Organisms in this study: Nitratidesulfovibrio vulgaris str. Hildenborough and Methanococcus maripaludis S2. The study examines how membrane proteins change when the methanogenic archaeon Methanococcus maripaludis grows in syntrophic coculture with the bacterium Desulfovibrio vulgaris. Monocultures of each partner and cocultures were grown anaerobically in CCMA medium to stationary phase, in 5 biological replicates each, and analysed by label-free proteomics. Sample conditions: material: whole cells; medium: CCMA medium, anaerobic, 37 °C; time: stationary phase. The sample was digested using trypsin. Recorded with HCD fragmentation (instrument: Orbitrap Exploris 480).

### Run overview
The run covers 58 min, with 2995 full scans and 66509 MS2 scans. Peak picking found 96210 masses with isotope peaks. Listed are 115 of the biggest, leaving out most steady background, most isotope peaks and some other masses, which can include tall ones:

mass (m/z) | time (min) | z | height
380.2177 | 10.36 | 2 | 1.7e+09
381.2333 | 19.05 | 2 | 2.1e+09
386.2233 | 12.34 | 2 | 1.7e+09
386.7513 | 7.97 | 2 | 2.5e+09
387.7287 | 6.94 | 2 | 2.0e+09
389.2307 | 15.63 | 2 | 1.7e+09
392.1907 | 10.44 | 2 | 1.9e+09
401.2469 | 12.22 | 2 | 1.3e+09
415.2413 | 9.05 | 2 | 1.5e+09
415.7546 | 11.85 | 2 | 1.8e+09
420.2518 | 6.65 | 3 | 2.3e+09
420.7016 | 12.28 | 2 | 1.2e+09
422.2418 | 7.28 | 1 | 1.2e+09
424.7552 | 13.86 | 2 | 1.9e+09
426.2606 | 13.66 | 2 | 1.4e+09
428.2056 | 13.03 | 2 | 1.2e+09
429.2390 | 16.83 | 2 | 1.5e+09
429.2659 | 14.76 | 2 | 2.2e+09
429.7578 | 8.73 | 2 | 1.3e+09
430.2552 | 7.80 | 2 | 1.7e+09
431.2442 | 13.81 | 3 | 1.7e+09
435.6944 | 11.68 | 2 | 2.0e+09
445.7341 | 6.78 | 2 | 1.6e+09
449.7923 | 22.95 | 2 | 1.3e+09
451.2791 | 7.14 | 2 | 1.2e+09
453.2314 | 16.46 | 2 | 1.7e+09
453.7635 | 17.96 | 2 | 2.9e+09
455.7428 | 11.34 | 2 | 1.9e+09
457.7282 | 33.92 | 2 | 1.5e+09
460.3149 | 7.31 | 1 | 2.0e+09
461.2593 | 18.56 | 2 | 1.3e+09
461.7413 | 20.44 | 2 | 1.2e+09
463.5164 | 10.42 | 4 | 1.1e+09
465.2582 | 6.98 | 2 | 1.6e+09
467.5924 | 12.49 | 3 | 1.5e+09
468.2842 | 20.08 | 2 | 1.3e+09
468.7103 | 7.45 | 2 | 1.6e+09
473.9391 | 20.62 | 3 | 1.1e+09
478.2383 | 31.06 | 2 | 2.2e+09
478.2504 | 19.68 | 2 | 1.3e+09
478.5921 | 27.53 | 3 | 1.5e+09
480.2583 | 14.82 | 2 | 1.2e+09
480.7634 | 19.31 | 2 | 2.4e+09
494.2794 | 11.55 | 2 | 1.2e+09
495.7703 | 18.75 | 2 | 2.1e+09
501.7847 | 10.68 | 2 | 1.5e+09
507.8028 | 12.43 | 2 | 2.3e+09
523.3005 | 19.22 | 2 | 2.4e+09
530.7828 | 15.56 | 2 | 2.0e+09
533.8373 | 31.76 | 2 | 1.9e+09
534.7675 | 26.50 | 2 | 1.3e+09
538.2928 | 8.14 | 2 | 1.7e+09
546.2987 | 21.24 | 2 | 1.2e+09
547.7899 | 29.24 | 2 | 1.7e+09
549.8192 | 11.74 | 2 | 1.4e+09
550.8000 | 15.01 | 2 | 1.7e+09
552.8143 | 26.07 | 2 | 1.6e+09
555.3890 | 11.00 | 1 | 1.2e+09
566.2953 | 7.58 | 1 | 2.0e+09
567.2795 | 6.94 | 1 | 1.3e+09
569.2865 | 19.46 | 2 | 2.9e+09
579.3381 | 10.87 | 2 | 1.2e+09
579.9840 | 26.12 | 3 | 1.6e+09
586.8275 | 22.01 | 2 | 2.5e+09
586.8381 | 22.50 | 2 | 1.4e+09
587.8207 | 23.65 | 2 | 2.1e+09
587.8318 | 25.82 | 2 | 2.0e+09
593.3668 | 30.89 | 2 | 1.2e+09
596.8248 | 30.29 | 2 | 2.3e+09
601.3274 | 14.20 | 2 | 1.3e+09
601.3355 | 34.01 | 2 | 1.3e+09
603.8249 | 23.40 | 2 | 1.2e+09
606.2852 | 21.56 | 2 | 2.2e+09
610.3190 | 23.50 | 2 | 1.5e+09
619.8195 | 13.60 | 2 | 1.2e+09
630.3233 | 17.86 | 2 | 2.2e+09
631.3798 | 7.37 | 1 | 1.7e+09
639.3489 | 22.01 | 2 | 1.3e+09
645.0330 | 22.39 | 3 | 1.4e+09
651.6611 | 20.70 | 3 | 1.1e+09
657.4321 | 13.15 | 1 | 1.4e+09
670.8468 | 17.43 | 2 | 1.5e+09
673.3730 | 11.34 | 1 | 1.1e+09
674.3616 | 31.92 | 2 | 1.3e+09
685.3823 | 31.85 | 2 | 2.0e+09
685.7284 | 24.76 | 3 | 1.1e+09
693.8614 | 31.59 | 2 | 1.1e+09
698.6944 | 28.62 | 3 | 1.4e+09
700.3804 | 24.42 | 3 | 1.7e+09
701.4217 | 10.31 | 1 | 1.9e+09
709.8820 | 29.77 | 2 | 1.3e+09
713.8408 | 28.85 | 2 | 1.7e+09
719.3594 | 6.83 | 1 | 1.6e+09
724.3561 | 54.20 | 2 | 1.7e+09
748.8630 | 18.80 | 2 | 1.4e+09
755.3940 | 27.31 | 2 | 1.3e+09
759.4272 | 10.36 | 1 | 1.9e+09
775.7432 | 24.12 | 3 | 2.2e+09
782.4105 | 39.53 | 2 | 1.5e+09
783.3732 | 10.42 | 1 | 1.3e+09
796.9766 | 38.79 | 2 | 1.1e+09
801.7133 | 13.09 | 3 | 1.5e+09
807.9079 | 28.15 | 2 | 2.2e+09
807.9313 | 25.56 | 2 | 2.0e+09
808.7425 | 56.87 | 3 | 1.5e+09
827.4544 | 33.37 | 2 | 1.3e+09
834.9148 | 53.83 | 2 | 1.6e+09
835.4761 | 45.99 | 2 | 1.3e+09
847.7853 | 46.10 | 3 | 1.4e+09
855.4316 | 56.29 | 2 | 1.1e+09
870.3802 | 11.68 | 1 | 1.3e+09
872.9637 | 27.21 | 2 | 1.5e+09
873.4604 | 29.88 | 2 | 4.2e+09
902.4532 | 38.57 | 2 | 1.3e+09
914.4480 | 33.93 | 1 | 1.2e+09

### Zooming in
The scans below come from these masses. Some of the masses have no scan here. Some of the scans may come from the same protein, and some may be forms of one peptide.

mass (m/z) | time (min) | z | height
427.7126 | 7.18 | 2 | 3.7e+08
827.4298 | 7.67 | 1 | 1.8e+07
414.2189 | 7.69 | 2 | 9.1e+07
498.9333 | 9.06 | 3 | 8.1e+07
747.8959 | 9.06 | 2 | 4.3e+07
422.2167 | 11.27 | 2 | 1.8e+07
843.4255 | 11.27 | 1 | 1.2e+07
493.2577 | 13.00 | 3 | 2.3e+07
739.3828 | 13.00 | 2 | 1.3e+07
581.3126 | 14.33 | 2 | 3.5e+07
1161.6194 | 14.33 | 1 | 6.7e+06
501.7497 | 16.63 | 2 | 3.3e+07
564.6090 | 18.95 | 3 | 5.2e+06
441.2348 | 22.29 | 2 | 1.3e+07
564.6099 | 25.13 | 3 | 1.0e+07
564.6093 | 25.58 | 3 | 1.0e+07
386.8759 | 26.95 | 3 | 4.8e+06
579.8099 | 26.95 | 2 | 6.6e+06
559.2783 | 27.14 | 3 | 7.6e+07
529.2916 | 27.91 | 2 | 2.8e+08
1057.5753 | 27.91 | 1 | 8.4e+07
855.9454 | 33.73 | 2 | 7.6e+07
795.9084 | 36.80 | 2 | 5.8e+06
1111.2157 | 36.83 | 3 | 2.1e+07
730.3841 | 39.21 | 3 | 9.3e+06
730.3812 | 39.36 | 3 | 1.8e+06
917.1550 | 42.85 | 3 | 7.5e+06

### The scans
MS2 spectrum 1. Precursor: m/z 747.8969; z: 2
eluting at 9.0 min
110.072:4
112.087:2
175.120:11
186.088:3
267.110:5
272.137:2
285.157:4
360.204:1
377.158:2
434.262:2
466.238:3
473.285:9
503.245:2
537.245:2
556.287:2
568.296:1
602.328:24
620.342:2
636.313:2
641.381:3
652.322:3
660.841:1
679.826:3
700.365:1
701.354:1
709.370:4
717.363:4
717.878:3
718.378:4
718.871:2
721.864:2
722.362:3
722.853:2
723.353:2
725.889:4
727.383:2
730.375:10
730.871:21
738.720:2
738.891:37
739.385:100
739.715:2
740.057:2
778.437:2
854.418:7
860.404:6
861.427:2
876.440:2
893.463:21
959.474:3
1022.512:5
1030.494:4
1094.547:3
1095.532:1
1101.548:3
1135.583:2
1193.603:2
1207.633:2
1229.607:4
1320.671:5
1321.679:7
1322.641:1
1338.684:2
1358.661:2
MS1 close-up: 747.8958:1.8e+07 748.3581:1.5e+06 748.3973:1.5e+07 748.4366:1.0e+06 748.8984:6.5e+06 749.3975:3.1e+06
Proposed peptide: QGVVTRHDELANR [99%]
Source protein: Ferrous iron transport protein B (feoB, Q728N2, Nitratidesulfovibrio vulgaris)
Annotated peaks: 739.385 -> p-NH3++, 738.891 -> p-H2O++, 602.328 -> y5, 893.463 -> b8, 175.120 -> y1, 473.285 -> y4, 854.418 -> y7, 1321.679 -> b12 M+1, 1022.512 -> b9, 1320.671 -> b12, 717.363 -> y6, 110.072 -> imm H, 285.157 -> b3, 641.381 -> b6, 1094.547 -> y9-NH3, 186.088 -> b2, 652.322 -> b12-NH3++, 876.440 -> b8-NH3, 272.137 -> y2-NH3, 1193.603 -> y10-NH3, 1135.583 -> b10, 778.437 -> b7, 503.245 -> b9-NH3++, 112.087 -> imm R-NH3, 556.287 -> y9++, 360.204 -> y3, 568.296 -> b10++, 660.841 -> b12++
Probable co-eluting peptide: HEQAAVHAADGYAR [z=2] - 267.110 -> b2, 537.245 -> b5, 636.313 -> b6, 860.404 -> y8, 959.474 -> y9, 1101.548 -> y11, 1229.607 -> y12, 1358.661 -> y13

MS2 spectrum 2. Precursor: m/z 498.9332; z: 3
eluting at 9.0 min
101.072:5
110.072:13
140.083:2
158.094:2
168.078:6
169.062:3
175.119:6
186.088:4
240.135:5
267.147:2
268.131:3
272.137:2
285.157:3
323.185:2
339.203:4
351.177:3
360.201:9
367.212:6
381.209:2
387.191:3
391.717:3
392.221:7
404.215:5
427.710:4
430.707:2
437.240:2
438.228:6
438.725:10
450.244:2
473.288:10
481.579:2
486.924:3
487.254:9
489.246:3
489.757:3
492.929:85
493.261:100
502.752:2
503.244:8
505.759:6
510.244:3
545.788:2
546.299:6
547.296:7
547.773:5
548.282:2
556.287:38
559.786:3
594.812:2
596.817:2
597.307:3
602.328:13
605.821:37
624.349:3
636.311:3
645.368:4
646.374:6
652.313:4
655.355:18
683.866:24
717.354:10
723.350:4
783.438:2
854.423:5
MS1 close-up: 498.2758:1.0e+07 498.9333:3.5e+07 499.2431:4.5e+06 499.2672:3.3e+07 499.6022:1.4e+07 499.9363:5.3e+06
The same neutral mass as scan 1, in a different charge state and at about the same time. The peaks in common include that scan's b3, y1, y3, y4, y5, y6, y7 and y9++.
Proposed peptide: QGVVTRHDELANR [99%]
Source protein: Ferrous iron transport protein B (feoB, Q728N2, Nitratidesulfovibrio vulgaris)
Annotated peaks: 493.261 -> p-NH3+++, 492.929 -> p-H2O+++, 556.287 -> y9++, 605.821 -> y10++, 683.866 -> y12++, 655.355 -> y11++, 110.072 -> imm H, 602.328 -> y5, 473.288 -> y4, 438.725 -> b8-NH3++, 717.354 -> y6, 360.201 -> y3, 503.244 -> b9-NH3++, 168.078 -> b2-H2O, 505.759 -> y8++, 175.119 -> y1, 438.228 -> b8-H2O++, 547.773 -> y9-NH3++, 101.072 -> a1, 404.215 -> y10+++, 854.423 -> y7, 186.088 -> b2, 427.710 -> y7++, 559.786 -> b10-NH3++, 597.307 -> y10-NH3++, 268.131 -> b3-NH3, 510.244 -> internal-TRHD, 624.349 -> b6-NH3, 169.062 -> b2-NH3, 285.157 -> b3, 596.817 -> y10-H2O++, 381.209 -> b7-NH3++, 158.094 -> a2, 594.812 -> b11-H2O++, 437.240 -> y11+++, 272.137 -> y2-NH3, 502.752 -> b9-H2O++, 267.147 -> b3-H2O

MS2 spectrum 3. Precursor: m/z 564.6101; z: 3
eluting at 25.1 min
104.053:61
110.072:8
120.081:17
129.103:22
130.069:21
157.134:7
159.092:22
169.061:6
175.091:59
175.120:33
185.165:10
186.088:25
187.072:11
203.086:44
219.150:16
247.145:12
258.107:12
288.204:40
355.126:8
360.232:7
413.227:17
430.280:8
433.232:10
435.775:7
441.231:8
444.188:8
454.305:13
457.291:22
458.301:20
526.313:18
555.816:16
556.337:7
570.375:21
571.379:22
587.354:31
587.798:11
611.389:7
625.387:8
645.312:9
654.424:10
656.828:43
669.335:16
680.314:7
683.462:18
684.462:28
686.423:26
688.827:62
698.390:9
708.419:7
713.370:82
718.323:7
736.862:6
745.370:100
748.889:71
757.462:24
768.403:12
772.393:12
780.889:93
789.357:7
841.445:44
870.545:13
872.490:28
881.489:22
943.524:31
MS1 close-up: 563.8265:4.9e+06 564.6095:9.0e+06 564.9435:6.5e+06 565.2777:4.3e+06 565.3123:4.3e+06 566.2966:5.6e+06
Proposed peptide: MALSDRMDM(+15.99)VLTHR [55%]; alternatively MALSDRM(+15.99)DMVLTHR [40%]
Source protein: Ferrous iron transport protein B (feoB, Q728N2, Nitratidesulfovibrio vulgaris)
Annotated peaks (best match): 745.370 -> y12++, 780.889 -> y13++, 713.370 -> y12-CH4SO++, 748.889 -> y13-CH4SO++, 688.827 -> y11++, 104.053 -> imm M, 175.091 -> a2, 203.086 -> b2, 656.828 -> y11-CH4SO++, 175.120 -> y1, 526.313 -> y4, 413.227 -> y3, 587.798 -> y9++, 645.312 -> y10++, 625.387 -> y5, 110.072 -> imm H, 708.419 -> y6-CH4SO, 680.314 -> y11-NH3++, 736.862 -> y12-NH3++
Probable co-eluting peptide: DAAWILPGRK [z=2] - 187.072 -> b2, 444.188 -> b4, 457.291 -> y4, 570.375 -> y5, 683.462 -> y6

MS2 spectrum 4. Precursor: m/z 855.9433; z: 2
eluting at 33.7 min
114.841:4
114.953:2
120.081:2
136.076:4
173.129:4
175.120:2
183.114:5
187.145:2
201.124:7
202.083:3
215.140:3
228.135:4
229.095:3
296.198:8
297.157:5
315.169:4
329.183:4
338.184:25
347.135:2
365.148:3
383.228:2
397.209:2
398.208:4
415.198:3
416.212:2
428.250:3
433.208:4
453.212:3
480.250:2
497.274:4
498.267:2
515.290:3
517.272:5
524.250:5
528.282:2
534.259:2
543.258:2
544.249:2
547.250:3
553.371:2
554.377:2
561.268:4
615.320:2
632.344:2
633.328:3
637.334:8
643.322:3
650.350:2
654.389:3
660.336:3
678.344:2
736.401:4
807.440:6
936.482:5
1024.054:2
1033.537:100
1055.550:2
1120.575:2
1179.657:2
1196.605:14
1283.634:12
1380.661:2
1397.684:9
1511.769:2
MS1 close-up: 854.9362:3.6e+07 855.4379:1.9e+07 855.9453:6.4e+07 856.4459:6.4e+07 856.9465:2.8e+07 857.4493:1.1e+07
Proposed peptide: VTLNSYPEAVIADYR [99%]
Source protein: Ferrous iron transport protein B (feoB, Q728N2, Nitratidesulfovibrio vulgaris)
Annotated peaks: 1033.537 -> y9, 338.184 -> y2, 1196.605 -> y10, 1283.634 -> y11, 1397.684 -> y12, 637.334 -> y5, 296.198 -> b3-H2O, 201.124 -> b2, 807.440 -> y7, 524.250 -> y4, 183.114 -> b2-H2O, 517.272 -> y9++, 297.157 -> internal-LNS-H2O, 936.482 -> y8, 329.183 -> internal-TLN, 136.076 -> imm Y, 315.169 -> internal-LNS, 736.401 -> y6, 228.135 -> internal-LN, 173.129 -> a2, 497.274 -> b5-H2O, 365.148 -> internal-NSY, 515.290 -> b5, 660.336 -> b6-H2O, 428.250 -> b4, 202.083 -> internal-NS, 453.212 -> y3, 215.140 -> internal-TL, 397.209 -> internal-PEAV, 347.135 -> internal-NSY-H2O, 175.120 -> y1, 187.145 -> internal-TL-CO, 650.350 -> a6, 1380.661 -> y12-NH3, 678.344 -> b6

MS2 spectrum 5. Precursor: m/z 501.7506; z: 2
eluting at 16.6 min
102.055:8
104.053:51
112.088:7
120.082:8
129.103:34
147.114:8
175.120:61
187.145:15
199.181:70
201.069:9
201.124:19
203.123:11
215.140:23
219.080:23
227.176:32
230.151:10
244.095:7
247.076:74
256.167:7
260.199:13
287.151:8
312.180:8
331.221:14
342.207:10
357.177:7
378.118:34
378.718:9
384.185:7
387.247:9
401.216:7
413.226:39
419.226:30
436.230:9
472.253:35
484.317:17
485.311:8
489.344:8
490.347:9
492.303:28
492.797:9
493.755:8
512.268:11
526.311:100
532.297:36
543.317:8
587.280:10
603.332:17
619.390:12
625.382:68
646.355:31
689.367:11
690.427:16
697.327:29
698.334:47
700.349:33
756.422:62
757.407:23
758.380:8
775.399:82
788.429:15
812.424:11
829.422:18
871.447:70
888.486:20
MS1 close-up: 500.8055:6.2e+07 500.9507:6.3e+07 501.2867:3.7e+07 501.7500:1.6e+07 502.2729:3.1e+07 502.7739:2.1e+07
Proposed peptide: MDMVLTHR [99%]
Source protein: Ferrous iron transport protein B (feoB, Q728N2, Nitratidesulfovibrio vulgaris)
Annotated peaks: 526.311 -> y4, 247.076 -> b2, 871.447 -> y7, 625.382 -> y5, 756.422 -> y6, 175.120 -> y1, 104.053 -> imm M, 413.226 -> y3, 378.118 -> b3, 219.080 -> a2, 436.230 -> y7++, 378.718 -> y6++, 312.180 -> y2, 112.088 -> imm R-NH3
Probable co-eluting peptide: LLENISNAK [z=2] - 147.114 -> y1, 227.176 -> b2, 419.226 -> y4, 646.355 -> y6, 775.399 -> y7, 888.486 -> y8

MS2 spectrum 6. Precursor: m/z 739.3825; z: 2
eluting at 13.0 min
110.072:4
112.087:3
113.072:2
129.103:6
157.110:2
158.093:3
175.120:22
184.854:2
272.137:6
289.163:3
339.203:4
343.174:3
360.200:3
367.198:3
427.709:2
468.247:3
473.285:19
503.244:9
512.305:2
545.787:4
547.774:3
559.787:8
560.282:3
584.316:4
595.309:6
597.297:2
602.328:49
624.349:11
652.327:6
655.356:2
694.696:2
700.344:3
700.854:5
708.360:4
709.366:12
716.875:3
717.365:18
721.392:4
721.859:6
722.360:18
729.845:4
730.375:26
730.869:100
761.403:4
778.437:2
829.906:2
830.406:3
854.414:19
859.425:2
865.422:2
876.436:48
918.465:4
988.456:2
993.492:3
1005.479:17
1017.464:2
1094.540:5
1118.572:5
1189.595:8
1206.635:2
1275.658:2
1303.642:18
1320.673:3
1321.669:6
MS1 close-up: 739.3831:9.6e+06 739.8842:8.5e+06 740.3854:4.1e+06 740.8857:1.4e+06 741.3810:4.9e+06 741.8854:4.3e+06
Against scan 2, this peptide measures about 17.03 Da lighter. Shared peaks include scan 2's y1, y3, y4, y5, y7, y7++ and y11++.
Proposed peptide: (-17.03)-QGVVTRHDELANR [99%]
Source protein: Ferrous iron transport protein B (feoB, Q728N2, Nitratidesulfovibrio vulgaris)
Annotated peaks: 730.869 -> p-NH3++, 602.328 -> y5, 876.436 -> b8, 730.375 -> p-H2O++, 175.120 -> y1, 854.414 -> y7, 473.285 -> y4, 1303.642 -> b12, 1005.479 -> b9, 624.349 -> b6, 503.244 -> b9++, 1189.595 -> b11, 559.787 -> b10++, 652.327 -> b12++, 595.309 -> b11++, 272.137 -> y2-NH3, 1094.540 -> y9-NH3, 1118.572 -> b10, 761.403 -> b7, 339.203 -> a4, 584.316 -> y5-H2O, 110.072 -> imm H, 547.774 -> y9-NH3++, 112.087 -> imm R-NH3, 360.200 -> y3, 343.174 -> y3-NH3, 993.492 -> y8-NH3, 289.163 -> y2, 468.247 -> b5, 158.093 -> y1-NH3, 367.198 -> b4, 655.356 -> y11++, 427.709 -> y7++, 157.110 -> y1-H2O, 1275.658 -> a12, 988.456 -> b9-NH3

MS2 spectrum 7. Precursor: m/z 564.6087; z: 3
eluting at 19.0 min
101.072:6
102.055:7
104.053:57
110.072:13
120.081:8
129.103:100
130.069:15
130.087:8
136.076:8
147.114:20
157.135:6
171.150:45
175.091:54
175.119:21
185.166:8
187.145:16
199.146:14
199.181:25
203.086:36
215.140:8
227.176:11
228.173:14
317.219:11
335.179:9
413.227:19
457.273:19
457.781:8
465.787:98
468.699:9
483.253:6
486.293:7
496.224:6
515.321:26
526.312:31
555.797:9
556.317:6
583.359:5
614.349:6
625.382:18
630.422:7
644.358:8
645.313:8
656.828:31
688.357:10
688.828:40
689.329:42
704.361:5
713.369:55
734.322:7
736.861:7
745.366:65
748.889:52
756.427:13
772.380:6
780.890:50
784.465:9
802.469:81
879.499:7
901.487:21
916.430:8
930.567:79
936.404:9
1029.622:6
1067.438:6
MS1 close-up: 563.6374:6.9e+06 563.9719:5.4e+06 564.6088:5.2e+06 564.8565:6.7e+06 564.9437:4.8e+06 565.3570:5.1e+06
Against scan 5, this peptide measures about 689.32 Da heavier. Shared peaks include that scan's y1, y3, y4, y5 and y6. Shifted by that mass, divided by the ion's charge: that scan's b2 to 936.404 (b8 here), b3 to 1067.438 (b9 here), y7++ to 780.890 (y13++ here).
Proposed peptide: MALSDRM(+15.99)DMVLTHR [99%]
Source protein: Ferrous iron transport protein B (feoB, Q728N2, Nitratidesulfovibrio vulgaris)
Annotated peaks: 745.366 -> y12++, 104.053 -> imm M, 713.369 -> y12-CH4SO++, 175.091 -> a2, 748.889 -> y13-CH4SO++, 780.890 -> y13++, 689.329 -> y11++ M+1, 688.828 -> y11++, 203.086 -> b2, 656.828 -> y11-CH4SO++, 526.312 -> y4, 175.119 -> y1, 413.227 -> y3, 625.382 -> y5, 110.072 -> imm H, 756.427 -> y6, 936.404 -> b8, 468.699 -> b8++, 645.313 -> y10++, 736.861 -> y12-NH3++, 1067.438 -> b9, 772.380 -> y13-NH3++
Probable co-eluting peptide: VVKGDSLIGLK [z=2] - 147.114 -> y1, 199.146 -> b2, 317.219 -> y3, 630.422 -> y6, 802.469 -> y8, 930.567 -> y9

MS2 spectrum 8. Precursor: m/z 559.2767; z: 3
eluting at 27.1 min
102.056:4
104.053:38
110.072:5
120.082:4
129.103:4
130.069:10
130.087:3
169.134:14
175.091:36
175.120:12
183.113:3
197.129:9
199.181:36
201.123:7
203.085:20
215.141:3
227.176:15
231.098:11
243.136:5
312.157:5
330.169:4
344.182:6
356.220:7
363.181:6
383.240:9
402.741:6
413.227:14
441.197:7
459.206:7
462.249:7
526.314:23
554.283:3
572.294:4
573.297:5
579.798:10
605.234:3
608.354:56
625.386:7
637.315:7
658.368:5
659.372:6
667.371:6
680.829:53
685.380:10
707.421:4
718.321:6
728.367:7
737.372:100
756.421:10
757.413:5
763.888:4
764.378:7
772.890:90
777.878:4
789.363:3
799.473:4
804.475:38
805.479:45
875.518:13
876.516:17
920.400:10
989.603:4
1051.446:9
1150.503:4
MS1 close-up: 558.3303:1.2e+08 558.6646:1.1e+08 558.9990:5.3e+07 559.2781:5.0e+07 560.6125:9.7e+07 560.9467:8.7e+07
Compared with scan 7, this peptide measures about 16.00 Da lighter. Shared peaks include scan 7's b2, y1, y3, y4, y5 and y6. Moved by the same mass, divided by the ion's charge: scan 7's b8 to 920.400, b9 to 1051.446, y10++ to 637.315, y11++ to 680.829, y12++ to 737.372.
Proposed peptide: MALSDRMDMVLTHR [99%]
Source protein: Ferrous iron transport protein B (feoB, Q728N2, Nitratidesulfovibrio vulgaris)
Annotated peaks: 737.372 -> y12++, 772.890 -> y13++, 608.354 -> y5-NH3, 680.829 -> y11++, 104.053 -> imm M, 175.091 -> a2, 526.314 -> y4, 203.085 -> b2, 413.227 -> y3, 175.120 -> y1, 579.798 -> y9++, 756.421 -> y6, 920.400 -> b8, 1051.446 -> b9, 197.129 -> internal-LT-H2O, 625.386 -> y5, 201.123 -> internal-LS, 637.315 -> y10++, 764.378 -> y13-NH3++, 728.367 -> y12-H2O++, 110.072 -> imm H, 763.888 -> y13-H2O++, 1150.503 -> b10, 215.141 -> internal-LT, 183.113 -> internal-LS-H2O
Probable co-eluting peptide: LLEVTEIAPVPQHVK [z=3] - 227.176 -> b2, 356.220 -> b3, 383.240 -> y3, 685.380 -> b6, 707.421 -> y6, 804.475 -> y7, 875.518 -> y8

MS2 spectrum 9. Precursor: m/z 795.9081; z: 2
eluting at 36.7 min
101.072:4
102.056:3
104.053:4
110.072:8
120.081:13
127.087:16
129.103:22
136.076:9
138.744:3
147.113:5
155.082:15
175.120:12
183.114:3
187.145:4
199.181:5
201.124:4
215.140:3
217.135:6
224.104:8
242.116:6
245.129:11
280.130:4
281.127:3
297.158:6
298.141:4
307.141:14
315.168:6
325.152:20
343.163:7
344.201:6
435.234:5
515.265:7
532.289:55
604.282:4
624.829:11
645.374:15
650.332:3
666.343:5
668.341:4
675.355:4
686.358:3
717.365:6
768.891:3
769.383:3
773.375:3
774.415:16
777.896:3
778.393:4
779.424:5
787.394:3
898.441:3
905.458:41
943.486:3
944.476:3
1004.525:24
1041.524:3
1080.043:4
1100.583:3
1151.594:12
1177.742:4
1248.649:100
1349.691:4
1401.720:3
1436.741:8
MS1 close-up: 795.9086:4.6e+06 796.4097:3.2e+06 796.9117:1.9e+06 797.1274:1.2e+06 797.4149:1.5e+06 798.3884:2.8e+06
Proposed peptide: GPSTPFVMELPPYR [99%]
Source protein: Ferrous iron transport protein B (feoB, Q728N2, Nitratidesulfovibrio vulgaris)
Annotated peaks: 1248.649 -> y10, 532.289 -> y4, 905.458 -> y7, 1004.525 -> y8, 325.152 -> b4-H2O, 127.087 -> a2, 774.415 -> y6, 155.082 -> b2, 645.374 -> y5, 120.081 -> imm F, 175.120 -> y1, 1151.594 -> y9, 624.829 -> y10++, 245.129 -> internal-PF, 136.076 -> imm Y, 1436.741 -> y12, 224.104 -> b3-H2O, 515.265 -> y4-NH3, 343.163 -> b4, 315.168 -> a4, 217.135 -> internal-PF-CO, 344.201 -> internal-PFV, 242.116 -> b3, 717.365 -> internal-PFVMEL, 666.343 -> y11-H2O++, 435.234 -> y3, 604.282 -> internal-PFVME, 675.355 -> y11++, 1349.691 -> y11, 104.053 -> imm M, 668.341 -> b7-H2O, 1041.524 -> b10-H2O, 787.394 -> p-NH3++, 686.358 -> b7, 102.056 -> imm E

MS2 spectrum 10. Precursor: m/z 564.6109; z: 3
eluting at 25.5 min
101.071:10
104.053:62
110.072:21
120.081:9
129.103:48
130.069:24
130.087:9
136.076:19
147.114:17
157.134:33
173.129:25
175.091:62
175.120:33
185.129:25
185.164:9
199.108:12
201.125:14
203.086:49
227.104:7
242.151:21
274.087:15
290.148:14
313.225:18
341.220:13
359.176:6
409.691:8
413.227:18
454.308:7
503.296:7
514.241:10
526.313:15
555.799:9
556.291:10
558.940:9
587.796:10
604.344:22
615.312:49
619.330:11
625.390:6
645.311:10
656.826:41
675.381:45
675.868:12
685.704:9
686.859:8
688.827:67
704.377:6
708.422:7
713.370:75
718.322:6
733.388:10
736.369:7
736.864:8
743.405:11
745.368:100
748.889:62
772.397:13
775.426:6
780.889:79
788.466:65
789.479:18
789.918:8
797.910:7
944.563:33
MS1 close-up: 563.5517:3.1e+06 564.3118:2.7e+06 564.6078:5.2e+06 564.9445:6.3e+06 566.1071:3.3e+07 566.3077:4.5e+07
Same precursor as scan 7, but 7 min later. A modification may sit on another residue here, which would move the fragments between the two sites. Shared peaks include that scan's b2, y1, y3, y4, y10++, y11++, y12++ and y13++.
Proposed peptide: MALSDRMDM(+15.99)VLTHR [55%]; alternatively MALSDRM(+15.99)DMVLTHR [45%]
Source protein: Ferrous iron transport protein B (feoB, Q728N2, Nitratidesulfovibrio vulgaris)
Annotated peaks (best match): 745.368 -> y12++, 780.889 -> y13++, 713.370 -> y12-CH4SO++, 688.827 -> y11++, 748.889 -> y13-CH4SO++, 104.053 -> imm M, 175.091 -> a2, 203.086 -> b2, 656.826 -> y11-CH4SO++, 175.120 -> y1, 110.072 -> imm H, 413.227 -> y3, 526.313 -> y4, 587.796 -> y9++, 645.311 -> y10++, 555.799 -> y9-CH4SO++, 736.864 -> y12-H2O++ M+1, 736.369 -> y12-H2O++, 708.422 -> y6-CH4SO
Probable co-eluting peptide: ALGVLATSIQR [z=2] - 185.129 -> b2, 242.151 -> b3, 341.220 -> b4, 454.308 -> b5, 503.296 -> y4, 604.344 -> y5, 675.381 -> y6, 788.466 -> y7

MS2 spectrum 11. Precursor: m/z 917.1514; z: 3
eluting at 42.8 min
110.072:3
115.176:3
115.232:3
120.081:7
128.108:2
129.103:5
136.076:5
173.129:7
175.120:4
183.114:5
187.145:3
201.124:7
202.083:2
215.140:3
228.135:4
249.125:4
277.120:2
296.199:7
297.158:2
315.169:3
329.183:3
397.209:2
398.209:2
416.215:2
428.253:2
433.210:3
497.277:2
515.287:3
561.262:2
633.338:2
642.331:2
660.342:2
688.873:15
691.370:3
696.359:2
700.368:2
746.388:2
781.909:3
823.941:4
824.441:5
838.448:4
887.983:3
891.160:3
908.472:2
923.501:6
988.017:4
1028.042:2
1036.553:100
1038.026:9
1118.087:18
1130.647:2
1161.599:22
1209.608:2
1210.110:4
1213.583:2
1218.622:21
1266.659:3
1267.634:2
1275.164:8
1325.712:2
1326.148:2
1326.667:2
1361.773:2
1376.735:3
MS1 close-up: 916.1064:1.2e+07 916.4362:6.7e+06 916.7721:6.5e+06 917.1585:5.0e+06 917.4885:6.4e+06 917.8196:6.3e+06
Compared with scan 4, the neutral mass is about 1038.56 Da heavier. Shared peaks include scan 4's b2, b4, b5 and y1. Shifted by that mass, divided by the ion's charge: that scan's y2 to 1376.735 (y11 here), y9++ to 1036.553 (y18++ here).
Proposed peptide: VTLNSYPEAVIADYRYGYISSVLR [99%]
Source protein: Ferrous iron transport protein B (feoB, Q728N2, Nitratidesulfovibrio vulgaris)
Annotated peaks: 1036.553 -> y18++, 1161.599 -> y20++, 1218.622 -> y21++, 1118.087 -> y19++, 688.873 -> y11++, 1275.164 -> y22++, 201.124 -> b2, 296.199 -> b3-H2O, 173.129 -> a2, 923.501 -> y16++, 183.114 -> b2-H2O, 136.076 -> imm Y, 838.448 -> y14++, 228.135 -> internal-LN, 1210.110 -> y21-NH3++, 988.017 -> y17++, 175.120 -> y1, 187.145 -> internal-TL-CO, 515.287 -> b5, 781.909 -> y13++, 1376.735 -> y11, 887.983 -> y15++, 315.169 -> internal-LNS, 329.183 -> internal-TLN, 1266.659 -> y22-NH3++, 215.140 -> internal-TL, 660.342 -> b6-H2O, 428.253 -> b4, 297.158 -> internal-LNS-H2O, 1028.042 -> y18-NH3++, 497.277 -> b5-H2O, 1209.608 -> y21-H2O++, 202.083 -> internal-NS, 746.388 -> y12++, 416.215 -> internal-TLNS, 397.209 -> internal-PEAV

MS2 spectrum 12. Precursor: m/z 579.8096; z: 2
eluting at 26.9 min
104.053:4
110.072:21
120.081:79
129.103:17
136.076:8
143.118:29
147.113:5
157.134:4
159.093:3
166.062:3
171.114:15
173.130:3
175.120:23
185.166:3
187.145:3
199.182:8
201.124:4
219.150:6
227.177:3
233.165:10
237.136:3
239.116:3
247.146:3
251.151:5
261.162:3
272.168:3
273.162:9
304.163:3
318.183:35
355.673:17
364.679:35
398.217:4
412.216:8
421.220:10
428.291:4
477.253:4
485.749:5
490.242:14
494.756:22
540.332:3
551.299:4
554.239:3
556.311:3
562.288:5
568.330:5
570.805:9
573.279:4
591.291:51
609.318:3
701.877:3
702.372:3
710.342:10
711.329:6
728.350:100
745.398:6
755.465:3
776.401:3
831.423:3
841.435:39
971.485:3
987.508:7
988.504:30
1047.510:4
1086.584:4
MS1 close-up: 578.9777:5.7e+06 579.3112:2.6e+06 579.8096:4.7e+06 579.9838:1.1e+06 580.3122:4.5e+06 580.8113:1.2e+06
Proposed peptide: GLFIHTWER [99%]
Source protein: Ferrous iron transport protein B (feoB, Q728N2, Nitratidesulfovibrio vulgaris)
Annotated peaks: 728.350 -> y5, 120.081 -> imm F, 591.291 -> y4, 841.435 -> y6, 318.183 -> b3, 364.679 -> y5++, 988.504 -> y7, 143.118 -> a2, 175.120 -> y1, 494.756 -> y7++, 110.072 -> imm H, 355.673 -> y5-H2O++, 171.114 -> b2, 490.242 -> y3, 710.342 -> y5-H2O, 233.165 -> internal-LF-CO, 421.220 -> y6++, 570.805 -> p-H2O++, 412.216 -> y6-H2O++, 711.329 -> y5-NH3, 251.151 -> internal-IH, 568.330 -> b5, 485.749 -> y7-H2O++, 551.299 -> y8++, 573.279 -> y4-H2O, 398.217 -> internal-FIH, 971.485 -> y7-NH3, 540.332 -> a5, 304.163 -> y2, 261.162 -> internal-LF, 159.093 -> imm W, 239.116 -> internal-HT, 554.239 -> internal-HTWE

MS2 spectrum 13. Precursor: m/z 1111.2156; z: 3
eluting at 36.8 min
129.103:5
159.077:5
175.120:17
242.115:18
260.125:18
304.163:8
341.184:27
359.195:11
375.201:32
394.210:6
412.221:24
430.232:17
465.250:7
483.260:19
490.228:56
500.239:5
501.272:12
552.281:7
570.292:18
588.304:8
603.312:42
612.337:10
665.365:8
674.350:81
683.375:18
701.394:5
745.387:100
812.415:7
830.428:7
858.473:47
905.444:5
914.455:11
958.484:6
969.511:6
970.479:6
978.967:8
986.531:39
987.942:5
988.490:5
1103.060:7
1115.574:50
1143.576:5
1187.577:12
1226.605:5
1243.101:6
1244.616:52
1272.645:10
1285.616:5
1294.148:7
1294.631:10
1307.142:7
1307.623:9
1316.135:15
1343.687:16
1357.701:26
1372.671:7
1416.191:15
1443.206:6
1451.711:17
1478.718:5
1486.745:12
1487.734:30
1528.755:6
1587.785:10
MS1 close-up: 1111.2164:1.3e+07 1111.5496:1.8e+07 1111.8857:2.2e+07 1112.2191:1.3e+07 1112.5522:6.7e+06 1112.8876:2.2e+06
Proposed peptide: SATVAASIEQGKEAGQDTTELEEQLAALDAER [99%]
Source protein: Ferrous iron transport protein B (feoB, Q728N2, Nitratidesulfovibrio vulgaris)
Annotated peaks: 745.387 -> y7, 674.350 -> y6, 490.228 -> y4, 1244.616 -> y11, 1115.574 -> y10, 858.473 -> y8, 603.312 -> y5, 986.531 -> y9, 375.201 -> y3, 341.184 -> b4-H2O, 1357.701 -> y12, 412.221 -> b5-H2O, 483.260 -> b6-H2O, 242.115 -> b3-H2O, 683.375 -> b8-H2O, 260.125 -> b3, 570.292 -> b7-H2O, 430.232 -> b5, 1451.711 -> y27++, 175.120 -> y1, 1343.687 -> b14, 1416.191 -> y26++, 1316.135 -> y24++, 501.272 -> b6, 1187.577 -> y22++, 1486.745 -> y13, 359.195 -> b4, 1272.645 -> b13, 1587.785 -> y14, 1307.623 -> y24-NH3++, 978.967 -> b20-H2O++, 588.304 -> b7, 304.163 -> y2, 1372.671 -> y25++, 830.428 -> b9, 812.415 -> b9-H2O, 1243.101 -> y23-NH3++, 958.484 -> b10, 969.511 -> y9-NH3, 1528.755 -> b16, 1226.605 -> y11-H2O, 1285.616 -> b25-NH3++, 1478.718 -> y28-NH3++, 159.077 -> b2, 500.239 -> internal-LEEQ

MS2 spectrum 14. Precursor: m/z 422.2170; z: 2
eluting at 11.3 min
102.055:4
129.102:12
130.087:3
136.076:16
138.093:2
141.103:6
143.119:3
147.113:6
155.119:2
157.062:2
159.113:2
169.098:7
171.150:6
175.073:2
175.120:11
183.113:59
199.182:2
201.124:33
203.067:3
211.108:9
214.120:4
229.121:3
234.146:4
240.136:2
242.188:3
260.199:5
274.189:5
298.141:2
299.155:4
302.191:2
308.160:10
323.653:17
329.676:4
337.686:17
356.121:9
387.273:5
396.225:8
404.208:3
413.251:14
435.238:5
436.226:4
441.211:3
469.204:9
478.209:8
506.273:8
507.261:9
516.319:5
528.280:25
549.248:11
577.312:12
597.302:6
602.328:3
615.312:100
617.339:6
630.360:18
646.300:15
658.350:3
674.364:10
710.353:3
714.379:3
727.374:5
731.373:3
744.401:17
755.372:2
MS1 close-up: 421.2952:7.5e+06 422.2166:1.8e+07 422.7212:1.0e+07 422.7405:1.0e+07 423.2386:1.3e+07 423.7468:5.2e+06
Proposed peptide: EVSDH(+15.99)LK [90%]
Source protein: Ferrous iron transport protein B (feoB, Q728N2, Nitratidesulfovibrio vulgaris)
Annotated peaks: 615.312 -> y5, 201.124 -> a2, 528.280 -> y4, 413.251 -> y3, 129.102 -> y1-H2O, 308.160 -> y5++, 211.108 -> b2-H2O, 356.121 -> internal-SDH(+15.99), 469.204 -> internal-SDH(+15.99)L, 396.225 -> y3-NH3, 597.302 -> y5-H2O, 147.113 -> y1, 260.199 -> y2, 102.055 -> a1, 299.155 -> y5-H2O++, 229.121 -> b2, 714.379 -> y6, 130.087 -> y1-NH3, 242.188 -> y2-H2O, 298.141 -> b3-H2O

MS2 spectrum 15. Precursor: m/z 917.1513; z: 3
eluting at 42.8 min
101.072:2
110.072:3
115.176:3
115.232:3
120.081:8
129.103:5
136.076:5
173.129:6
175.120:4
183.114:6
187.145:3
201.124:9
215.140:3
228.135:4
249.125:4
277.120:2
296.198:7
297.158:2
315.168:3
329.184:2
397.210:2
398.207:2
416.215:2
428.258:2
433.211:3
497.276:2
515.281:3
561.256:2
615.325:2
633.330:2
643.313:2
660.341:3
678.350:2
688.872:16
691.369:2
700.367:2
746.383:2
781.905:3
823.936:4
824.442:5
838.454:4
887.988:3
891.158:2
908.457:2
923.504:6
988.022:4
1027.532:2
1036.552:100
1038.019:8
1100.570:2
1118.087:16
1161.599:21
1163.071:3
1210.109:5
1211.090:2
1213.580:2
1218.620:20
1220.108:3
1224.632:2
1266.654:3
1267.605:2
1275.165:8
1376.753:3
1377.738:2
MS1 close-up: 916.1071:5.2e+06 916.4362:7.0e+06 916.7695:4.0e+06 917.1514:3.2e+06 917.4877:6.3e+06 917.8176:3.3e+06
The same precursor as scan 11 and at about the same time. The peaks in common include that scan's y15++, y16++, y17++, y18++, y19++, y20++, y21++ and y22++.
Proposed peptide: VTLNSYPEAVIADYRYGYISSVLR [99%]
Source protein: Ferrous iron transport protein B (feoB, Q728N2, Nitratidesulfovibrio vulgaris)
Annotated peaks: 1036.552 -> y18++, 1161.599 -> y20++, 1218.620 -> y21++, 1118.087 -> y19++, 688.872 -> y11++, 201.124 -> b2, 1275.165 -> y22++, 296.198 -> b3-H2O, 173.129 -> a2, 923.504 -> y16++, 183.114 -> b2-H2O, 1210.109 -> y21-NH3++, 136.076 -> imm Y, 988.022 -> y17++, 175.120 -> y1, 838.454 -> y14++, 228.135 -> internal-LN, 315.168 -> internal-LNS, 187.145 -> internal-TL-CO, 887.988 -> y15++, 781.905 -> y13++, 1266.654 -> y22-NH3++, 660.341 -> b6-H2O, 1376.753 -> y11, 515.281 -> b5, 215.140 -> internal-TL, 329.184 -> internal-TLN, 428.258 -> b4, 497.276 -> b5-H2O, 297.158 -> internal-LNS-H2O, 416.215 -> internal-TLNS, 397.210 -> internal-PEAV, 746.383 -> y12++, 678.350 -> b6, 1027.532 -> y18-H2O++

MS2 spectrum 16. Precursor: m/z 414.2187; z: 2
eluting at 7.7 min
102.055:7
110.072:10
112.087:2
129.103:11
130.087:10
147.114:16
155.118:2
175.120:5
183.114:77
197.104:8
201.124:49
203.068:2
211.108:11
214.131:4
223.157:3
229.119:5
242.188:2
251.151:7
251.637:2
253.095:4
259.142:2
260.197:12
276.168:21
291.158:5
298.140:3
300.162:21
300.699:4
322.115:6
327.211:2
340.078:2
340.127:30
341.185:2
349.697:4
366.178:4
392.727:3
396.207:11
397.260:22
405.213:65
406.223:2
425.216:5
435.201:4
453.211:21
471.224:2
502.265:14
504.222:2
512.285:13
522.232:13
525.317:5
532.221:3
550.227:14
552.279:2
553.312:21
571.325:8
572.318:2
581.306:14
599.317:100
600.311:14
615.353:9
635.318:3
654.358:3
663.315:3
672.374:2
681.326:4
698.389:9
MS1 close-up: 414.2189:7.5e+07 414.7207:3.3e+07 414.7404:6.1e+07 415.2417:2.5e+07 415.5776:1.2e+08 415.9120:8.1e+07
Against scan 14, the neutral mass is about 16.00 Da lighter. Recurring here: that scan's b2, y1 and y2. Moved by the same mass, divided by the ion's charge: that scan's y3 to 397.260, y4 to 512.285, y5 to 599.317, y5++ to 300.162, y6 to 698.389.
Proposed peptide: EVSDHLK [99%]
Source protein: Ferrous iron transport protein B (feoB, Q728N2, Nitratidesulfovibrio vulgaris)
Annotated peaks: 599.317 -> y5, 405.213 -> p-H2O++, 201.124 -> a2, 340.127 -> internal-SDH, 397.260 -> y3, 300.162 -> y5++, 453.211 -> internal-SDHL, 147.114 -> y1, 581.306 -> y5-H2O, 550.227 -> b5-H2O, 512.285 -> y4, 260.197 -> y2, 129.103 -> y1-H2O, 211.108 -> b2-H2O, 130.087 -> y1-NH3, 110.072 -> imm H, 698.389 -> y6, 102.055 -> a1, 251.151 -> internal-HL, 322.115 -> internal-SDH-H2O, 229.119 -> b2, 291.158 -> y5-H2O++, 349.697 -> y6++, 253.095 -> internal-DH, 681.326 -> b6, 366.178 -> internal-DHL, 298.140 -> b3-H2O, 223.157 -> internal-HL-CO, 663.315 -> b6-H2O, 203.068 -> internal-SD, 341.185 -> y6-NH3++, 242.188 -> y2-H2O

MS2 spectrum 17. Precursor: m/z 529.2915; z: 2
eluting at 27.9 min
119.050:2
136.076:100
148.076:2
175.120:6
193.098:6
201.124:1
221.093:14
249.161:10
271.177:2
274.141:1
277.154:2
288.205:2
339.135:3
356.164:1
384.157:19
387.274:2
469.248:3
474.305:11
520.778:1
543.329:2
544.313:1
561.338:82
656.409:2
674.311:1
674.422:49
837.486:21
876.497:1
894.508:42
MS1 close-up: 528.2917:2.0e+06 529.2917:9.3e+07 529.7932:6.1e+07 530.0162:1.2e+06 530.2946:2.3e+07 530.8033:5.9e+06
Proposed peptide: YGYISSVLR [99%]
Source protein: Ferrous iron transport protein B (feoB, Q728N2, Nitratidesulfovibrio vulgaris)
Annotated peaks: 136.076 -> imm Y, 561.338 -> y5, 674.422 -> y6, 894.508 -> y8, 837.486 -> y7, 384.157 -> b3, 221.093 -> b2, 474.305 -> y4, 249.161 -> internal-YI-CO, 193.098 -> a2, 175.120 -> y1, 277.154 -> internal-YI, 271.177 -> y2-NH3, 387.274 -> y3, 543.329 -> y5-H2O, 288.205 -> y2, 656.409 -> y6-H2O, 544.313 -> y5-NH3, 520.778 -> p-NH3++, 274.141 -> internal-SSV, 201.124 -> internal-IS, 356.164 -> a3, 876.497 -> y8-H2O

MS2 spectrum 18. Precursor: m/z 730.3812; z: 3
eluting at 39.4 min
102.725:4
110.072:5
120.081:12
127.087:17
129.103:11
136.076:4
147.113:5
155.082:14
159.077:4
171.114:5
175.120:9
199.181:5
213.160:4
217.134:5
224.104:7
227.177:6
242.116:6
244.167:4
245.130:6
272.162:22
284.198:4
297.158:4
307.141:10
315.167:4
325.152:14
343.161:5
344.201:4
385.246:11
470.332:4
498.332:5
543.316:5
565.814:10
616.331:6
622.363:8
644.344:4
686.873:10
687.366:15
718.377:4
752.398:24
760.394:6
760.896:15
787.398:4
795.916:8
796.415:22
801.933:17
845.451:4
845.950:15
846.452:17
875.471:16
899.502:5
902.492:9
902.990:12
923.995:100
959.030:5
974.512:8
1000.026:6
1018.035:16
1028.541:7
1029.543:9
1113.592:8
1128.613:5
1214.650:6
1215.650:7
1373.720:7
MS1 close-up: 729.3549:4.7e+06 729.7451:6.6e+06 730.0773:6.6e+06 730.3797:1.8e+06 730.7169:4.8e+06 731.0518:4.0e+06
Against scan 9, this peptide measures about 598.32 Da heavier. Recurring here: scan 9's b2, b3, b4 and y1. Shifted by that mass, divided by the ion's charge: scan 9's y10++ to 923.995 (y15++ here), y11++ to 974.512 (y16++ here).
Proposed peptide: GPSTPFVMELPPYRLPTMR [99%]
Source protein: Ferrous iron transport protein B (feoB, Q728N2, Nitratidesulfovibrio vulgaris)
Annotated peaks: 923.995 -> y15++, 752.398 -> y12++, 127.087 -> a2, 801.933 -> y13++, 1018.035 -> y17++, 875.471 -> y14++, 325.152 -> b4-H2O, 155.082 -> b2, 120.081 -> imm F, 565.814 -> y9++, 686.873 -> y11++, 175.120 -> y1, 622.363 -> y10++, 1113.592 -> y9-NH3, 974.512 -> y16++, 224.104 -> b3-H2O, 245.130 -> internal-PF, 242.116 -> b3, 217.134 -> internal-PF-CO, 343.161 -> b4, 136.076 -> imm Y, 344.201 -> internal-PFV, 315.167 -> a4
Probable co-eluting peptide: TGILLVAFGTSVEEARPALDK [z=3] - 147.113 -> y1, 159.077 -> b2, 272.162 -> b3, 385.246 -> b4, 498.332 -> b5, 543.316 -> y5, 899.502 -> y8, 1028.541 -> y9, 1214.650 -> y11

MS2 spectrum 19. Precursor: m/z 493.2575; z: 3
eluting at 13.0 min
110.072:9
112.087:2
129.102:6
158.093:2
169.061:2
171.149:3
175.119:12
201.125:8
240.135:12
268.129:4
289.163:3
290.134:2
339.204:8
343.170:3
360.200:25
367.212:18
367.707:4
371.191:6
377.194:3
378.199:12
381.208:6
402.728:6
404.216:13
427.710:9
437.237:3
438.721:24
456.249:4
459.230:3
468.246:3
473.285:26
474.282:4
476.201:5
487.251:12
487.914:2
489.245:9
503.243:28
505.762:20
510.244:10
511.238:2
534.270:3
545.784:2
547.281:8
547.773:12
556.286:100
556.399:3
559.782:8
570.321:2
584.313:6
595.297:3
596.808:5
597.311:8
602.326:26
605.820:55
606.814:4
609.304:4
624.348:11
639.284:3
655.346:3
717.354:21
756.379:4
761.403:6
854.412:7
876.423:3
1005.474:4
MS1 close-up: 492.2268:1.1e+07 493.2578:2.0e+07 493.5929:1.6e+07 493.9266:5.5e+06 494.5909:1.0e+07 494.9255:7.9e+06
The same neutral mass as scan 6, at another charge and at about the same time. The peaks in common include that scan's y1, y2, y3, y4, y5, y7, y7++ and y11++.
Proposed peptide: (-17.03)-QGVVTRHDELANR [99%]
Source protein: Ferrous iron transport protein B (feoB, Q728N2, Nitratidesulfovibrio vulgaris)
Annotated peaks: 556.286 -> y9++, 605.820 -> y10++, 503.243 -> b9++, 473.285 -> y4, 602.326 -> y5, 360.200 -> y3, 438.721 -> b8++, 717.354 -> y6, 505.762 -> y8++, 404.216 -> y10+++, 487.251 -> p-H2O+++, 547.773 -> y9-NH3++, 175.119 -> y1, 240.135 -> a3, 624.348 -> b6, 510.244 -> internal-TRHD, 110.072 -> imm H, 427.710 -> y7++, 597.311 -> y10-NH3++, 201.125 -> internal-VT, 559.782 -> b10++, 547.281 -> y9-H2O++, 854.412 -> y7, 381.208 -> b7++, 584.313 -> y5-H2O, 761.403 -> b7, 596.808 -> y10-H2O++, 268.129 -> b3, 456.249 -> y12+++, 1005.474 -> b9, 876.423 -> b8, 437.237 -> y11+++, 289.163 -> y2, 595.297 -> b11++, 655.346 -> y11++, 343.170 -> y3-NH3, 468.246 -> b5, 169.061 -> b2, 112.087 -> imm R-NH3, 158.093 -> y1-NH3

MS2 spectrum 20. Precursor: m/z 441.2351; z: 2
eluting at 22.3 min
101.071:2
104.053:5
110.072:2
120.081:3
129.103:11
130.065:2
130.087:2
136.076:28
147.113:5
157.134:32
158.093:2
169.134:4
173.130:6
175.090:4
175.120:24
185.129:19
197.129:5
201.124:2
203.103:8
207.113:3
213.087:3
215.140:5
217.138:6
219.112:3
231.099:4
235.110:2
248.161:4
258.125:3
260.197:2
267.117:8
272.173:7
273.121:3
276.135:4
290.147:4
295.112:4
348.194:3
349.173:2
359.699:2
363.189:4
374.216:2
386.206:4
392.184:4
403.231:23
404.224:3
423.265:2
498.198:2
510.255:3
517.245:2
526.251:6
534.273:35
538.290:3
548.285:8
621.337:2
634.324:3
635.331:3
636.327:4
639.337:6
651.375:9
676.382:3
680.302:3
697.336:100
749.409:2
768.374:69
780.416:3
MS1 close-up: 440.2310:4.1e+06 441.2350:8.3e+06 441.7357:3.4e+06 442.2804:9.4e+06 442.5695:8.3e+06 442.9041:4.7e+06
Proposed peptide: IAYMLDR [99%]
Source protein: Ferrous iron transport protein B (feoB, Q728N2, Nitratidesulfovibrio vulgaris)
Annotated peaks: 697.336 -> y5, 768.374 -> y6, 534.273 -> y4, 157.134 -> a2, 136.076 -> imm Y, 175.120 -> y1, 403.231 -> y3, 185.129 -> b2, 267.117 -> internal-YM-CO, 104.053 -> imm M, 386.206 -> y3-NH3, 295.112 -> internal-YM, 290.147 -> y2, 273.121 -> y2-NH3, 207.113 -> internal-AY-CO, 348.194 -> b3, 235.110 -> internal-AY, 517.245 -> y4-NH3, 158.093 -> y1-NH3, 349.173 -> y5++

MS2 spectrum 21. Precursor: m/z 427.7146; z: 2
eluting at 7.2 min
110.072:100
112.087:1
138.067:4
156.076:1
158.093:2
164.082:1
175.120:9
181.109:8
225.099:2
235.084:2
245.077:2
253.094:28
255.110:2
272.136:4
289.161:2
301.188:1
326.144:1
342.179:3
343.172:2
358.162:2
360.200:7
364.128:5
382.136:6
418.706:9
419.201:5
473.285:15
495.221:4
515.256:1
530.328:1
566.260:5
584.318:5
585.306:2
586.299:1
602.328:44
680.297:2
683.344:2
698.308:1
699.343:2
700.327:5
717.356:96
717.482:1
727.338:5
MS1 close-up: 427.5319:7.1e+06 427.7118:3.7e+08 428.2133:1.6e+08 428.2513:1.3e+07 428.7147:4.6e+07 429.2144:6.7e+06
Against scan 2, this peptide measures about 640.36 Da lighter. Shared peaks include that scan's y1, y3, y4, y5 and y6.
Proposed peptide: HDELANR [98%]
Source protein: Ferrous iron transport protein B (feoB, Q728N2, Nitratidesulfovibrio vulgaris)
Annotated peaks: 110.072 -> imm H, 717.356 -> y6, 602.328 -> y5, 253.094 -> b2, 473.285 -> y4, 418.706 -> p-H2O++, 175.120 -> y1, 360.200 -> y3, 382.136 -> b3, 419.201 -> p-NH3++, 364.128 -> b3-H2O, 584.318 -> y5-H2O, 566.260 -> b5, 700.327 -> y6-NH3, 495.221 -> b4, 272.136 -> y2-NH3, 699.343 -> y6-H2O, 680.297 -> b6, 585.306 -> y5-NH3, 235.084 -> b2-H2O, 343.172 -> y3-NH3, 158.093 -> y1-NH3, 245.077 -> internal-DE, 225.099 -> a2, 289.161 -> y2, 358.162 -> internal-DEL, 112.087 -> imm R-NH3

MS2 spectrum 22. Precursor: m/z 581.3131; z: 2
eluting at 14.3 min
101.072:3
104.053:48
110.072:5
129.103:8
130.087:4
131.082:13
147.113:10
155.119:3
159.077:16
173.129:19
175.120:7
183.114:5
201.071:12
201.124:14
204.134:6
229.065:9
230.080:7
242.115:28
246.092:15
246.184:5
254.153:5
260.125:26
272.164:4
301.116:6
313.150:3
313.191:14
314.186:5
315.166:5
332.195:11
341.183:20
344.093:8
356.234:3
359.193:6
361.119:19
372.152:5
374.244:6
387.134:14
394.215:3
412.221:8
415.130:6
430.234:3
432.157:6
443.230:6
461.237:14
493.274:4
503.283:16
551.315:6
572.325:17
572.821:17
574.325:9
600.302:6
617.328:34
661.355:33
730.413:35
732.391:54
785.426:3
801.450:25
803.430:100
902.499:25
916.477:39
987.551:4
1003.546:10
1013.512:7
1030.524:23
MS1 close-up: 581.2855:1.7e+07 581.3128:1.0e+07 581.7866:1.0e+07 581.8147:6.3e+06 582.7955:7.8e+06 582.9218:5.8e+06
Against scan 13, this peptide measures about 2170.01 Da lighter. Shared peaks include scan 13's b2, b3, b4 and b5.
Proposed peptide: SATVAASIEQGK [99%]
Source protein: Ferrous iron transport protein B (feoB, Q728N2, Nitratidesulfovibrio vulgaris)
Annotated peaks: 803.430 -> y8, 732.391 -> y7, 661.355 -> y6, 242.115 -> b3-H2O, 260.125 -> b3, 902.499 -> y9, 341.183 -> b4-H2O, 173.129 -> internal-TV-CO, 159.077 -> b2, 461.237 -> y4, 201.124 -> internal-TV, 131.082 -> a2, 332.195 -> y3, 1003.546 -> y10, 147.113 -> y1, 574.325 -> y5, 412.221 -> b5-H2O, 129.103 -> y1-H2O, 204.134 -> y2, 359.193 -> b4, 443.230 -> y4-H2O, 254.153 -> internal-ATV-H2O, 315.166 -> y3-NH3, 183.114 -> internal-TV-H2O, 314.186 -> y3-H2O, 272.164 -> internal-ATV, 130.087 -> y1-NH3, 493.274 -> y10-H2O++, 430.234 -> b5, 785.426 -> y8-H2O, 101.072 -> imm Q
Probable co-eluting peptide: MNDALNEQVK [z=2] - 246.092 -> b2, 246.184 -> y2, 361.119 -> b3, 374.244 -> y3, 432.157 -> b4, 503.283 -> y4, 617.328 -> y5, 730.413 -> y6, 801.450 -> y7, 916.477 -> y8, 1030.524 -> y9

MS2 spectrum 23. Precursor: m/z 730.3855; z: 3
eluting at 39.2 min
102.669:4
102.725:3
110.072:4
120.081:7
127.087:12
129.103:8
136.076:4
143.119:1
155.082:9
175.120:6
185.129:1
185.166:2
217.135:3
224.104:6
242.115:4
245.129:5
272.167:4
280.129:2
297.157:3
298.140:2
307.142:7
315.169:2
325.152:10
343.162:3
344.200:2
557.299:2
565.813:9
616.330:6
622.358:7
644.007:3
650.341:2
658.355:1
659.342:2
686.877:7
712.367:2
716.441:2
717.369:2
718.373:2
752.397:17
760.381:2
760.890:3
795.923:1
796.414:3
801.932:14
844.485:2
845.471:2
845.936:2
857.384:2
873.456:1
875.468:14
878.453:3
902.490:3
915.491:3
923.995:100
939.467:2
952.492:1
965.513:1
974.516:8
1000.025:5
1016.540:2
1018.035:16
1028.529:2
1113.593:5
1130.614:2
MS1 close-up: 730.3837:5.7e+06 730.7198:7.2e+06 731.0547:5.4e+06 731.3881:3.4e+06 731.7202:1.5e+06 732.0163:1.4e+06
Same precursor as scan 18 and at about the same time. Shared peaks include scan 18's y10++, y11++, y12++, y13++, y14++, y15++, y16++ and y17++.
Proposed peptide: GPSTPFVMELPPYRLPTMR [99%]
Source protein: Ferrous iron transport protein B (feoB, Q728N2, Nitratidesulfovibrio vulgaris)
Annotated peaks: 923.995 -> y15++, 752.397 -> y12++, 1018.035 -> y17++, 875.468 -> y14++, 801.932 -> y13++, 127.087 -> a2, 325.152 -> b4-H2O, 155.082 -> b2, 565.813 -> y9++, 974.516 -> y16++, 622.358 -> y10++, 120.081 -> imm F, 686.877 -> y11++, 224.104 -> b3-H2O, 175.120 -> y1, 1113.593 -> y9-NH3, 245.129 -> internal-PF, 242.115 -> b3, 136.076 -> imm Y, 343.162 -> b4, 217.135 -> internal-PF-CO, 344.200 -> internal-PFV, 315.169 -> a4, 1130.614 -> y9, 717.369 -> internal-PFVMEL, 557.299 -> y9-NH3++, 1016.540 -> y8-NH3, 965.513 -> y16-H2O++

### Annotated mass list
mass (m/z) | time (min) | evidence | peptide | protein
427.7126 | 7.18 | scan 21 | HDELANR | feoB
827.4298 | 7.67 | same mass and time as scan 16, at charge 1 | EVSDHLK | feoB
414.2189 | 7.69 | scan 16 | EVSDHLK | feoB
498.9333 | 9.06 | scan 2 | QGVVTRHDELANR | feoB
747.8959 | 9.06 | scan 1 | QGVVTRHDELANR | feoB
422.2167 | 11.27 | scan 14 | EVSDH(+15.99)LK | feoB
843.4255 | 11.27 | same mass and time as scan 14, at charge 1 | EVSDH(+15.99)LK | feoB
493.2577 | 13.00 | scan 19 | (-17.03)-QGVVTRHDELANR | feoB
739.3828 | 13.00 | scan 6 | (-17.03)-QGVVTRHDELANR | feoB
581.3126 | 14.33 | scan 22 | SATVAASIEQGK | feoB
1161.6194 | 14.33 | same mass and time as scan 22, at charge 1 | SATVAASIEQGK | feoB
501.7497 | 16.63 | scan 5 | MDMVLTHR | feoB
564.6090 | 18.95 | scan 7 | MALSDRM(+15.99)DMVLTHR | feoB
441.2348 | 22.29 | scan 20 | IAYMLDR | feoB
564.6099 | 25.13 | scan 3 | MALSDRMDM(+15.99)VLTHR (site uncertain) | feoB
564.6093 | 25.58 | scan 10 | MALSDRMDM(+15.99)VLTHR (site uncertain) | feoB
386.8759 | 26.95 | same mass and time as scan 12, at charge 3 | GLFIHTWER | feoB
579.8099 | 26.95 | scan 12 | GLFIHTWER | feoB
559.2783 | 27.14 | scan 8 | MALSDRMDMVLTHR | feoB
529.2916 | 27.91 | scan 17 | YGYISSVLR | feoB
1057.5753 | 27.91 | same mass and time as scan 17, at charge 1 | YGYISSVLR | feoB
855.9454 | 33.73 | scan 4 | VTLNSYPEAVIADYR | feoB
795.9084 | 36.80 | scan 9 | GPSTPFVMELPPYR | feoB
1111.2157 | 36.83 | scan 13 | SATVAASIEQGKEAGQDTTELEEQLAALDAER | feoB
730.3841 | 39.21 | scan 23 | GPSTPFVMELPPYRLPTMR | feoB
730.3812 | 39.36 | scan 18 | GPSTPFVMELPPYRLPTMR | feoB
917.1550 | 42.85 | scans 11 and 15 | VTLNSYPEAVIADYRYGYISSVLR | feoB

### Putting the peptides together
- Scans 1, 2, 3, 4, 5, 6, 7, 8, 9, 10, 11, 12, 13, 14, 15, 16, 17, 18, 19, 20, 21, 22 and 23: 14 peptides of Ferrous iron transport protein B (feoB, Q728N2, Nitratidesulfovibrio vulgaris). These scans cover residues 241-298, 388-394, 496-523 and 563-594 of its 732 residues.